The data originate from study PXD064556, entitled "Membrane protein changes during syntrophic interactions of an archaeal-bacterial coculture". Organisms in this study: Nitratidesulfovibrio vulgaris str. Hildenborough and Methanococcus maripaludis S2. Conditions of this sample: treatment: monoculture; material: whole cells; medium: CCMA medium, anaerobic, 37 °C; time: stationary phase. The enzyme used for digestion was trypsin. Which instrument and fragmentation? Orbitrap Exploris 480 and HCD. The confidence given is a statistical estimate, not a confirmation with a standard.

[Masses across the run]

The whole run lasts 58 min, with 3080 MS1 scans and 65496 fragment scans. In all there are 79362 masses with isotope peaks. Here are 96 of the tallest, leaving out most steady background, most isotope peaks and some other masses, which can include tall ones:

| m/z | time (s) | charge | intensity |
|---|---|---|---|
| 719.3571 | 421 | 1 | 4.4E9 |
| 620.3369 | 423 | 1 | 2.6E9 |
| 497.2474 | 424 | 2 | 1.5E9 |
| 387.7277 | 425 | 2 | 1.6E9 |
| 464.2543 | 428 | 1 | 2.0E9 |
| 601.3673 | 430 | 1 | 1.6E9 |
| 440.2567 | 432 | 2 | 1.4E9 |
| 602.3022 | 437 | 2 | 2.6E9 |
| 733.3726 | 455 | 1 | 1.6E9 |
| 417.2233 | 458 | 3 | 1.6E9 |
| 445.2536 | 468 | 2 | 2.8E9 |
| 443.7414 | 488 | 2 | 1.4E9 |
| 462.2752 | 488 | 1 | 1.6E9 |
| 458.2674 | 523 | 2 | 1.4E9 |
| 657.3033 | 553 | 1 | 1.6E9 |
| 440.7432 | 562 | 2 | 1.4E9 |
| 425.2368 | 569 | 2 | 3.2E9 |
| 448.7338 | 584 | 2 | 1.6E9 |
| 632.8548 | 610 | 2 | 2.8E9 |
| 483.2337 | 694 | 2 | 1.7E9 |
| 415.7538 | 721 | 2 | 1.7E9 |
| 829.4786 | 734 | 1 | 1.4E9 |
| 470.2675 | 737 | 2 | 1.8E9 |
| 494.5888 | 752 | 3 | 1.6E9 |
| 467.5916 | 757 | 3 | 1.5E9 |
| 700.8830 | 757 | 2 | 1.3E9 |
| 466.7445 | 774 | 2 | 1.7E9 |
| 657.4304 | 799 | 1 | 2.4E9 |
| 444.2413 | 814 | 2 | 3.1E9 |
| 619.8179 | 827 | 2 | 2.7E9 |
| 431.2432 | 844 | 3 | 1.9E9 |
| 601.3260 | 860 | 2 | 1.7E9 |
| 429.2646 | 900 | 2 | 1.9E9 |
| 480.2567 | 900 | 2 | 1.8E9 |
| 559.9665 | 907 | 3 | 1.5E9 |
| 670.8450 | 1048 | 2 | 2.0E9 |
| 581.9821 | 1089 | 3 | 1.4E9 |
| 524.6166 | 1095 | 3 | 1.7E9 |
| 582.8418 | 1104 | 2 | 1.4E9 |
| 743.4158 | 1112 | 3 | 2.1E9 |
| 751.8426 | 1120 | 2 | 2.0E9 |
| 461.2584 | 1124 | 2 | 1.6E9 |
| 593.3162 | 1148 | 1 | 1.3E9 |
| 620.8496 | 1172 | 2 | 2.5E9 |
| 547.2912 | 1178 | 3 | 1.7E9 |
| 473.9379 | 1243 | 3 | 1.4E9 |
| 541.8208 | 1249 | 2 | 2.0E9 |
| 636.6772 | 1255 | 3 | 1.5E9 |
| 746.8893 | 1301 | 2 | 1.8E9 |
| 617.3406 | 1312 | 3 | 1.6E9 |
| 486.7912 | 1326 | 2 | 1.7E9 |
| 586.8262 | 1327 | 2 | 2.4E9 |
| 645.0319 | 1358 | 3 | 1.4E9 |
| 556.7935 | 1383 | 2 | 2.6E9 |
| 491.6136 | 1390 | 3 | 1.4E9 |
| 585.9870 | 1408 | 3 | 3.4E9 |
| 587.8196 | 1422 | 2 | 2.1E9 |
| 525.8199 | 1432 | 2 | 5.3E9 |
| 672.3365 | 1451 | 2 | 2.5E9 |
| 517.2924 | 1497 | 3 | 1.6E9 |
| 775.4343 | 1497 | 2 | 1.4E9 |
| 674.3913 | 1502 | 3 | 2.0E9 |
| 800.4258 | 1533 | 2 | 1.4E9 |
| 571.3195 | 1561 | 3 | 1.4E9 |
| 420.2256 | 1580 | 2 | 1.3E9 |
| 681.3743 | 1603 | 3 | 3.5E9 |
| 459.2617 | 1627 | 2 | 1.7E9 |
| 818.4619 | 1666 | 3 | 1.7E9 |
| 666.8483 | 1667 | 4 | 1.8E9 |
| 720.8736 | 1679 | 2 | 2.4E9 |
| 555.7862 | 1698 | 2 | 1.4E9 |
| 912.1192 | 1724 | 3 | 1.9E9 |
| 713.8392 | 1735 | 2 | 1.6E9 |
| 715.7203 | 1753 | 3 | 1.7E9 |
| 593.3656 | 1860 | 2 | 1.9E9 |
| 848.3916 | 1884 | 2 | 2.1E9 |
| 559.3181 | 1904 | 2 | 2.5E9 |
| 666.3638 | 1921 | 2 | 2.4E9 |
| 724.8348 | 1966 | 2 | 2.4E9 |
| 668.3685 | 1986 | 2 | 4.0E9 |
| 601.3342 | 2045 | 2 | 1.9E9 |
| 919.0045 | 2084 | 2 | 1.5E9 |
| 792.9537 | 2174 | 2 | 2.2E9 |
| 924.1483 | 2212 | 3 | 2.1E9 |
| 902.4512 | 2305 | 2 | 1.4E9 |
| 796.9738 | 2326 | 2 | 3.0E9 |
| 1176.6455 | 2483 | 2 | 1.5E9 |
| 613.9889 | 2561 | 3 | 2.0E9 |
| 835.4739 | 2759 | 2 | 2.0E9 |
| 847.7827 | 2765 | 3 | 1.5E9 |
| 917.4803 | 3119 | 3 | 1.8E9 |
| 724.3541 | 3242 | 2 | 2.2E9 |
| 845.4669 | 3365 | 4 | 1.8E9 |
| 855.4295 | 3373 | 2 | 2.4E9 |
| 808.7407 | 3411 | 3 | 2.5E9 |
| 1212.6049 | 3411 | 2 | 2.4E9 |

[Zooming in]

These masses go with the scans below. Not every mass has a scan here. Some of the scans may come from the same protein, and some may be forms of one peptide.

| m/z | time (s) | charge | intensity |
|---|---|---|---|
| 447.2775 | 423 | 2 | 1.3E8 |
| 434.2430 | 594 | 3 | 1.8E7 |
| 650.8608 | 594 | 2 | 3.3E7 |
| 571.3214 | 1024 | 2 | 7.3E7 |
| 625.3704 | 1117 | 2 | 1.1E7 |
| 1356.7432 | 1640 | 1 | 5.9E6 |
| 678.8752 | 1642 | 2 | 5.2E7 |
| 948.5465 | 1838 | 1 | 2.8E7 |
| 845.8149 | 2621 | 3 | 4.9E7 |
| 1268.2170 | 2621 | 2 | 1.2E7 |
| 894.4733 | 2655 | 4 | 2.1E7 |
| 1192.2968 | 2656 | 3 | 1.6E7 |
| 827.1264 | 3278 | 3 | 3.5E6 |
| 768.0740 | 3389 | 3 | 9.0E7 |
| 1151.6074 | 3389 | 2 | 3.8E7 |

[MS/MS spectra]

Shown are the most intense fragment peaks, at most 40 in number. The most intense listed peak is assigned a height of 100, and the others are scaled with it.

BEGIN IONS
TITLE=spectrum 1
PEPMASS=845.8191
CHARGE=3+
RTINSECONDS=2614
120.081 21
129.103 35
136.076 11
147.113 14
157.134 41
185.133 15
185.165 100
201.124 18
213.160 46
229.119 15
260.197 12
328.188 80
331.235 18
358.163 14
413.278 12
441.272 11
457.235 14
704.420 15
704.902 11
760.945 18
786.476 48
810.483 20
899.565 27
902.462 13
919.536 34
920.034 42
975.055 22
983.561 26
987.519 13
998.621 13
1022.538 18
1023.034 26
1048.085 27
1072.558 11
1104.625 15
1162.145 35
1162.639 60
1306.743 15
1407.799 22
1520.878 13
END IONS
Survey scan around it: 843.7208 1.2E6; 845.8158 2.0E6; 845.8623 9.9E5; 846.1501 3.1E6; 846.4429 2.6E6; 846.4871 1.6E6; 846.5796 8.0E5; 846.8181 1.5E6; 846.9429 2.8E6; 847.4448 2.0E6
Annotated peaks: 120.081 = F immonium | 129.103 = y1-H2O | 147.113 = y1 | 185.165 = a2 | 201.124 = int DL-CO | 213.160 = b2 | 229.119 = int DL | 260.197 = y2 | 328.188 = b3 | 331.235 = y3 | 358.163 = int DLE | 413.278 = y4-NH3 | 441.272 = b4 | 760.945 = y15++ | 786.476 = y8 | 810.483 = y16++ | 899.565 = y9 | 919.536 = y18++ | 920.034 = y18++ M+1 | 975.055 = y19-NH3++ | 983.561 = y19++ | 998.621 = y10 | 1048.085 = y20++ | 1104.625 = y21++ | 1162.145 = y22++ | 1162.639 = y22++ M+1 | 1306.743 = y13 | 1407.799 = y14 | 1520.878 = y15
Top hit: IVDLEQFAVITGNHVLPTASVALK - 0.99

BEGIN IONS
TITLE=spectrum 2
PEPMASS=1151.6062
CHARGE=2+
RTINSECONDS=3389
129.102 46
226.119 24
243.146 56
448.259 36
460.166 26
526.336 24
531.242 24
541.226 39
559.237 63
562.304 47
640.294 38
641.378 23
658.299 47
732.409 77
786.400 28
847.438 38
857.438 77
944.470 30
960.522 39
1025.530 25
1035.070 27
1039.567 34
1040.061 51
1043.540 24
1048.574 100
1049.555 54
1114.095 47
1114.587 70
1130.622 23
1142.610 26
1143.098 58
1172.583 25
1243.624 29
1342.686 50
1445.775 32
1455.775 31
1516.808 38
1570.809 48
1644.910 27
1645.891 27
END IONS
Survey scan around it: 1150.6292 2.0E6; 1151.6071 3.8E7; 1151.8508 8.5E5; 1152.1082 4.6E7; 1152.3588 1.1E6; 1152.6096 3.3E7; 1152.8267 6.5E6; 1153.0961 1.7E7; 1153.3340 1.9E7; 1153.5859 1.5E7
Annotated peaks: 243.146 = int NK | 448.259 = y4 | 460.166 = b5 | 531.242 = a6 | 541.226 = b6-H2O | 559.237 = b6 | 562.304 = y5 | 640.294 = b7-H2O | 658.299 = b7 | 732.409 = y7 | 786.400 = b8 | 847.438 = y8 | 857.438 = b9 | 944.470 = b10 | 960.522 = y9 | 1025.530 = b11-H2O | 1039.567 = b21-H2O++ | 1040.061 = b21-NH3++ | 1043.540 = b11 | 1048.574 = b21++ | 1114.095 = b22++ | 1114.587 = b22++ M+1 | 1130.622 = y11 | 1142.610 = parent-H2O++ | 1143.098 = parent-NH3++ | 1172.583 = b12 | 1243.624 = b13 | 1342.686 = b14 | 1445.775 = y14 | 1455.775 = b15 | 1516.808 = y15 | 1570.809 = b16 | 1644.910 = y16
Top hit: ATGDDVVKASVEAVIDGINKLMG - 0.99

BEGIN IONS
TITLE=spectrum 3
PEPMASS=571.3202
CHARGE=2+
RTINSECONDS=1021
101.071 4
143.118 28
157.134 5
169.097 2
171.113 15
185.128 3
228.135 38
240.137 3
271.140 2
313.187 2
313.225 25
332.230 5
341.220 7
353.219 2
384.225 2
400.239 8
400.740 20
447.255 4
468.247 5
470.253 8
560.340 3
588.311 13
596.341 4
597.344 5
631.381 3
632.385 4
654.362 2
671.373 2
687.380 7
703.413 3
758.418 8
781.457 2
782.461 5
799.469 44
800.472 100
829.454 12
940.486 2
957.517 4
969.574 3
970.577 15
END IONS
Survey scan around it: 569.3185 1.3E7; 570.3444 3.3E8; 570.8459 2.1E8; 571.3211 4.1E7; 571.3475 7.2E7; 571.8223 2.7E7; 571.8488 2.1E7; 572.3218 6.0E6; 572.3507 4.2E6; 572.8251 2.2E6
Annotated peaks: 101.071 = Q immonium | 157.134 = a2 | 185.128 = b2 | 313.187 = b3 | 384.225 = b4 | 470.253 = y9-H2O++ | 588.311 = y5 | 687.380 = y6 | 758.418 = y7 | 829.454 = y8 | 940.486 = y9-NH3 | 957.517 = y9
Top hit: AIQAAVGENIR - 0.99
Likely interfering peptide: AVGIPAAIDKGK, 2+, precursor 570.34. Ions: 171.113 = b2 | 228.135 = b3 | 332.230 = y3 | 341.220 = b4 | 447.255 = y4 | 560.340 = y5 | 631.381 = y6 | 799.469 = y8 | 969.574 = y10

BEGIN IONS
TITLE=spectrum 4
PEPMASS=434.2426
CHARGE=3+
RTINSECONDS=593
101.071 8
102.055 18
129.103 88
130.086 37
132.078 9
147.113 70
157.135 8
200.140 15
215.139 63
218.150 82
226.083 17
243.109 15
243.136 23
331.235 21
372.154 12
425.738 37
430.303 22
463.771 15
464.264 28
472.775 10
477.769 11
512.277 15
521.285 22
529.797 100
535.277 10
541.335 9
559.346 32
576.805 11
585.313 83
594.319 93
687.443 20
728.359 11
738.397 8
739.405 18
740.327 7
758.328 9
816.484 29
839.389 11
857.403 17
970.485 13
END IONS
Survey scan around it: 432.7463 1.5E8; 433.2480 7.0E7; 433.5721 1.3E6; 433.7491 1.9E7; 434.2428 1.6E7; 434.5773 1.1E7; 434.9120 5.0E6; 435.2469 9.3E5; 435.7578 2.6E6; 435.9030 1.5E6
Annotated peaks: 101.071 = Q immonium | 102.055 = E immonium | 129.103 = y1-H2O | 130.086 = y1-NH3 | 147.113 = y1 | 200.140 = y2-H2O | 215.139 = a2 | 218.150 = y2 | 243.109 = int NQ | 243.136 = b2 | 331.235 = y3 | 372.154 = int ENQ | 430.303 = y4 | 463.771 = y8-H2O++ | 464.264 = y8-NH3++ | 472.775 = y8++ | 521.285 = y9-NH3++ | 529.797 = y9++ | 541.335 = y5-H2O | 559.346 = y5 | 585.313 = y10-H2O++ | 594.319 = y10++ | 687.443 = y6 | 816.484 = y7 | 970.485 = b8
Top hit: LENQEKEVIAK - 0.99

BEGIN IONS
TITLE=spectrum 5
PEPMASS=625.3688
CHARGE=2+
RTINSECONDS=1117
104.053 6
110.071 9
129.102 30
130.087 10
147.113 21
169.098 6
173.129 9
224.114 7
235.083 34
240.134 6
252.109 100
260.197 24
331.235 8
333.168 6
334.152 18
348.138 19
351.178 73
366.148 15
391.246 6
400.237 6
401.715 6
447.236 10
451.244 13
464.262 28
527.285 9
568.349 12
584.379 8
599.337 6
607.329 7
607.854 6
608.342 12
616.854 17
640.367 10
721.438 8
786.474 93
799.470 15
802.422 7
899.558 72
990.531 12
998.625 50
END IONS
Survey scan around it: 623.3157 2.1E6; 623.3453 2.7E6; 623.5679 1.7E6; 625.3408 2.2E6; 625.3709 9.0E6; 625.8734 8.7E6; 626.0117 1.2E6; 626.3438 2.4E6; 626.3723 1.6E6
Compared with scan 1, the neutral mass is about 1285.71 Da lighter. Shared peaks include scan 1's y1, y2, y3, y8, y9 and y10.
Annotated peaks: 110.071 = H immonium | 129.102 = y1-H2O | 130.087 = y1-NH3 | 147.113 = y1 | 224.114 = a2 | 235.083 = b2-NH3 | 252.109 = b2 | 260.197 = y2 | 331.235 = y3 | 333.168 = b3-H2O | 334.152 = b3-NH3 | 351.178 = b3 | 401.715 = b8-H2O++ | 447.236 = b4-NH3 | 464.262 = b4 | 527.285 = int PTASVA | 568.349 = y11++ | 616.854 = parent-NH3++ | 786.474 = y8 | 802.422 = b8-H2O | 899.558 = y9 | 990.531 = b10 | 998.625 = y10
Top hit: NHVLPTASVALK - 0.99

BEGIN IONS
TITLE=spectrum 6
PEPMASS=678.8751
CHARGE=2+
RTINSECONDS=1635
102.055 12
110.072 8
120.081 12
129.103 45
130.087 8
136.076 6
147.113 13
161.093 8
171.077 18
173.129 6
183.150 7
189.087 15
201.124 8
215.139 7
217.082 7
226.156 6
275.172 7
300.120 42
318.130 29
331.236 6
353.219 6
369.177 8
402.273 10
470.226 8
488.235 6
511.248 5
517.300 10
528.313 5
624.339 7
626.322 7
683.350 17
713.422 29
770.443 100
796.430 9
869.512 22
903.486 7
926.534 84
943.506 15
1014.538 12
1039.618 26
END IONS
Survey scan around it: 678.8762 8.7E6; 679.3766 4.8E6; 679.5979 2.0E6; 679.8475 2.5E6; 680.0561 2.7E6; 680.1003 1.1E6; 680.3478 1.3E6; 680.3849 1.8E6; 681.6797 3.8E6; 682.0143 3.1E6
Annotated peaks: 102.055 = E immonium | 129.103 = y1-H2O | 130.087 = y1-NH3 | 147.113 = y1 | 161.093 = a2 | 171.077 = b2-H2O | 189.087 = b2 | 217.082 = int SE | 300.120 = b3-H2O | 318.130 = b3 | 331.236 = y3 | 353.219 = int VGPV | 369.177 = int GPVD | 402.273 = y4 | 470.226 = b5-H2O | 488.235 = b5 | 517.300 = y5 | 626.322 = b7-H2O | 713.422 = y7 | 770.443 = y8 | 869.512 = y9 | 926.534 = y10 | 1039.618 = y11
Top hit: TSELGVGPVDAALK - 0.99

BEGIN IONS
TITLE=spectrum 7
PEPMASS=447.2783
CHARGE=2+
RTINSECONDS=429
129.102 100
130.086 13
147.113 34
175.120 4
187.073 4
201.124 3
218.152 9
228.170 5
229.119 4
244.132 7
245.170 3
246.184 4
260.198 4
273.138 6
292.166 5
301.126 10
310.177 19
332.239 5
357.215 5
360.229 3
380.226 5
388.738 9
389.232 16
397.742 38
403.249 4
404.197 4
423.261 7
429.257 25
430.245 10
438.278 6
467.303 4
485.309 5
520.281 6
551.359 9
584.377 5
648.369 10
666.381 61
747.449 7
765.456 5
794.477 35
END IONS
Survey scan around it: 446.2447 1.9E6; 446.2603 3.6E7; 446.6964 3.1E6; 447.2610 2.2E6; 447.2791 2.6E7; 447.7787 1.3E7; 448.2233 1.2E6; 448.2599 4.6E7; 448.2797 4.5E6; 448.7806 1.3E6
Annotated peaks: 129.102 = y1-H2O | 130.086 = y1-NH3 | 147.113 = y1 | 228.170 = b2 | 292.166 = y2-H2O | 310.177 = y2 | 357.215 = int DKI | 388.738 = y6-H2O++ | 389.232 = y6-NH3++ | 397.742 = y6++ | 423.261 = y3 | 485.309 = int KDKI | 520.281 = int DKIY | 551.359 = y4 | 584.377 = b5 | 648.369 = y5-H2O | 666.381 = y5 | 747.449 = b6 | 794.477 = y6
Top hit: VKDKIYK - 0.99

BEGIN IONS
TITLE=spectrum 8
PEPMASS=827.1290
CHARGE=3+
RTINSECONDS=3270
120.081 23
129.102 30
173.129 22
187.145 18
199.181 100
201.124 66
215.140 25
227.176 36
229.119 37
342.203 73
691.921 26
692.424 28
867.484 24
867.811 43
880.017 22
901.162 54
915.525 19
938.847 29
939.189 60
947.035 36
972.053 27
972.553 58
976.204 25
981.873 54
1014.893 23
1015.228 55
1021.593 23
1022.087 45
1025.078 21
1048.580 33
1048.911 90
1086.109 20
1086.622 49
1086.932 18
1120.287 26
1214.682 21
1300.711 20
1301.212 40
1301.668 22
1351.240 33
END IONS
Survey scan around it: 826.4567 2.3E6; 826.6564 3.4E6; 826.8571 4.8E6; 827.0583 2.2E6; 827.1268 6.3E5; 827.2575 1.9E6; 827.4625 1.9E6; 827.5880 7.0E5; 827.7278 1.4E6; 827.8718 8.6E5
Annotated peaks: 691.921 = y13++ | 692.424 = y13++ M+1 | 947.035 = y19++ | 1025.078 = y21++
Top hit: TSELGVGPVDAALKAIQAAVGENIR - 0.60; or none of these - 0.40

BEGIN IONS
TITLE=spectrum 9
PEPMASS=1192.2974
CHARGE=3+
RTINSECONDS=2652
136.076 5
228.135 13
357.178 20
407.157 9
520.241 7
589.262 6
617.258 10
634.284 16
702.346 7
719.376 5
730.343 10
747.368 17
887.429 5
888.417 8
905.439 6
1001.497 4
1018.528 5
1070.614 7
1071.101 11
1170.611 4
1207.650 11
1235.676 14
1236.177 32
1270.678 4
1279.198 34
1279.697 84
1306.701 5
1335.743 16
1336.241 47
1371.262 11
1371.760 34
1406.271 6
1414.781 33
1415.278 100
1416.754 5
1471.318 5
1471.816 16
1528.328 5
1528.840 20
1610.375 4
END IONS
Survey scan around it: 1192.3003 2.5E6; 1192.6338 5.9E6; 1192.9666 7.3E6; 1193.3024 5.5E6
Annotated peaks: 136.076 = Y immonium | 228.135 = b2 | 357.178 = b3 | 407.157 = int NEY | 520.241 = b4 | 617.258 = b5-NH3 | 634.284 = b5 | 719.376 = a6 | 730.343 = b6-NH3 | 747.368 = b6 | 887.429 = b8-H2O | 888.417 = b8-NH3 | 905.439 = b8 | 1001.497 = b9-NH3 | 1018.528 = b9 | 1070.614 = y19++ | 1170.611 = y10-NH3 | 1235.676 = y23++ | 1236.177 = y23++ M+1 | 1270.678 = y24-NH3++ | 1279.198 = y24++ | 1279.697 = y24++ M+1 | 1335.743 = y25++ | 1336.241 = y25++ M+1 | 1371.262 = y26++ | 1371.760 = y26++ M+1 | 1406.271 = y27-NH3++ | 1414.781 = y27++ | 1415.278 = y27++ M+1 | 1471.318 = y28++ | 1471.816 = y28++ M+1 | 1528.328 = y29++
Top hit: LNEYNISAISGGTDAIAEVTVRLENQEKEVIAK - 0.90

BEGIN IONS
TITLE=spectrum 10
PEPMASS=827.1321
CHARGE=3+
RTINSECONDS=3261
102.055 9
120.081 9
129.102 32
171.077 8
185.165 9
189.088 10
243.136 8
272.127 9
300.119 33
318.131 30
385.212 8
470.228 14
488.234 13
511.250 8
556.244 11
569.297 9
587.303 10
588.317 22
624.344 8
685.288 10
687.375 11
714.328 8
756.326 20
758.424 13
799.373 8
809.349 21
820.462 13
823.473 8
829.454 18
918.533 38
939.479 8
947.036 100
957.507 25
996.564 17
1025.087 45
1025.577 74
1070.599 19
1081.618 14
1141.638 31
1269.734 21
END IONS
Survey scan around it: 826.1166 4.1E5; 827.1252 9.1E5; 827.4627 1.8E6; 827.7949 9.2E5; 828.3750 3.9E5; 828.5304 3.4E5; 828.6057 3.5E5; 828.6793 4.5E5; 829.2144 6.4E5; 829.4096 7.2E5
Against scan 6, the neutral mass is about 1122.64 Da heavier. Recurring here: that scan's b2, b3 and b5. Shifted by that mass: scan 6's y1 to 1269.734 (y12 here).
Annotated peaks: 102.055 = E immonium | 171.077 = b2-H2O | 189.088 = b2 | 243.136 = int EL | 300.119 = b3-H2O | 318.131 = b3 | 470.228 = b5-H2O | 488.234 = b5 | 569.297 = b6-H2O | 587.303 = b6 | 588.317 = y5 | 687.375 = y6 | 758.424 = y7 | 820.462 = y16++ | 829.454 = y8 | 918.533 = y18++ | 947.036 = y19++ | 957.507 = y9 | 996.564 = y20++ | 1025.087 = y21++ | 1070.599 = y10 | 1081.618 = y22++ | 1141.638 = y11 | 1269.734 = y12
Top hit: TSELGVGPVDAALKAIQAAVGENIR - 0.90

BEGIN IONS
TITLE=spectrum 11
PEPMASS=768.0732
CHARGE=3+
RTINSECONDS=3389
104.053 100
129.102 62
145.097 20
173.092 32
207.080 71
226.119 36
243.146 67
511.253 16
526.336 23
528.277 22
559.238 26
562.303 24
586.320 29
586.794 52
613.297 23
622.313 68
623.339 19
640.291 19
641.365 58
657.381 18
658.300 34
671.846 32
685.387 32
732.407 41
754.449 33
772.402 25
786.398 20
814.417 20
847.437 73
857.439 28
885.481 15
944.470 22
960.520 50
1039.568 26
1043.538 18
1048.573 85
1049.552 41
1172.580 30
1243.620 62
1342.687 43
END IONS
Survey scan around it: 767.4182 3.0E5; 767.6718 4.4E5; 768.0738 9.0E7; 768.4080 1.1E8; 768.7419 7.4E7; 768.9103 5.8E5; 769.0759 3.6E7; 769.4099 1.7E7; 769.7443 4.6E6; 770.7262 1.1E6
Same neutral mass as scan 2, in a different charge state and at about the same time. The peaks in common include that scan's b12, b13, b14, b21++, y5, y7, y8 and y9.
Annotated peaks: 104.053 = M immonium | 145.097 = a2 | 173.092 = b2 | 207.080 = y2 | 243.146 = int NK | 559.238 = b6 | 562.303 = y5 | 586.794 = b12++ | 622.313 = b13++ | 640.291 = b7-H2O | 658.300 = b7 | 671.846 = b14++ | 732.407 = y7 | 786.398 = b8 | 814.417 = b17++ | 847.437 = y8 | 857.439 = b9 | 944.470 = b10 | 960.520 = y9 | 1039.568 = b21-H2O++ | 1043.538 = b11 | 1048.573 = b21++ | 1172.580 = b12 | 1243.620 = b13 | 1342.687 = b14
Top hit: ATGDDVVKASVEAVIDGINKLMG - 0.99

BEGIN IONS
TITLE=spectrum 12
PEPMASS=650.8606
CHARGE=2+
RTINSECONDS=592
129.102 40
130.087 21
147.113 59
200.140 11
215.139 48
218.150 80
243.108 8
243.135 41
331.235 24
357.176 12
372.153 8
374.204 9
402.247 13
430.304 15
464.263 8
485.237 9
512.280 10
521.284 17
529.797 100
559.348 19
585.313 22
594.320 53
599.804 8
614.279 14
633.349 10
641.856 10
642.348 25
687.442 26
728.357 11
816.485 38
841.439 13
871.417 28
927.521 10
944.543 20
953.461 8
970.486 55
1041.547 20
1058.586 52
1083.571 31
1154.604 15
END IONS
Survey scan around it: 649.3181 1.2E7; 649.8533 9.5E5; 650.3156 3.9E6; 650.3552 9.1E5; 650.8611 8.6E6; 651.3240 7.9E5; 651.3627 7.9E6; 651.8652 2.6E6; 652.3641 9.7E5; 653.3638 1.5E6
The same neutral mass as scan 4, in a different charge state and at about the same time. The peaks in common include scan 4's y2, y3, y4, y5, y6, y7, y9++ and y10++.
Annotated peaks: 129.102 = y1-H2O | 130.087 = y1-NH3 | 147.113 = y1 | 200.140 = y2-H2O | 215.139 = a2 | 218.150 = y2 | 243.108 = int NQ | 243.135 = b2 | 331.235 = y3 | 357.176 = b3 | 372.153 = int ENQ | 430.304 = y4 | 464.263 = y8-NH3++ | 485.237 = b4 | 521.284 = y9-NH3++ | 529.797 = y9++ | 559.348 = y5 | 585.313 = y10-H2O++ | 594.320 = y10++ | 614.279 = b5 | 641.856 = parent-H2O++ | 642.348 = parent-NH3++ | 687.442 = y6 | 816.485 = y7 | 871.417 = b7 | 927.521 = y8-NH3 | 944.543 = y8 | 953.461 = b8-NH3 | 970.486 = b8 | 1058.586 = y9 | 1083.571 = b9 | 1154.604 = b10
Top hit: LENQEKEVIAK - 0.99

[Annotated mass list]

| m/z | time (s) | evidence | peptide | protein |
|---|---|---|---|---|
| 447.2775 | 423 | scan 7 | VKDKIYK | leuA |
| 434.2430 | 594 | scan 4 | LENQEKEVIAK | leuA |
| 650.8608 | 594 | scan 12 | LENQEKEVIAK | leuA |
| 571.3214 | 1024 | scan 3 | AIQAAVGENIR | leuA |
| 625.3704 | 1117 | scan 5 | NHVLPTASVALK | leuA |
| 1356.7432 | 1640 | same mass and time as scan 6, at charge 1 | TSELGVGPVDAALK | leuA |
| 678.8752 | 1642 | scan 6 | TSELGVGPVDAALK | leuA |
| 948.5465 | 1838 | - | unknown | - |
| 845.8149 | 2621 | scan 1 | IVDLEQFAVITGNHVLPTASVALK | leuA |
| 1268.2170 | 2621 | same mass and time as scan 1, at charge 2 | IVDLEQFAVITGNHVLPTASVALK | leuA |
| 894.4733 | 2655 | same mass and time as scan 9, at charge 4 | LNEYNISAISGGTDAIAEVTVRLENQEKEVIAK | leuA |
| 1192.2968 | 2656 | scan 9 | LNEYNISAISGGTDAIAEVTVRLENQEKEVIAK | leuA |
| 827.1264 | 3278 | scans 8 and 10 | TSELGVGPVDAALKAIQAAVGENIR | leuA |
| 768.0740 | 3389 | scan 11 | ATGDDVVKASVEAVIDGINKLMG | leuA |
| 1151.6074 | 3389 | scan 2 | ATGDDVVKASVEAVIDGINKLMG | leuA |

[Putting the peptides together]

- Scans 1, 2, 3, 4, 5, 6, 7, 9, 10, 11 and 12: 9 peptides of 2-isopropylmalate synthase (leuA, Q6LYC8). These scans cover residues 403-514 of its 514 residues. Scan 8 may belong here too.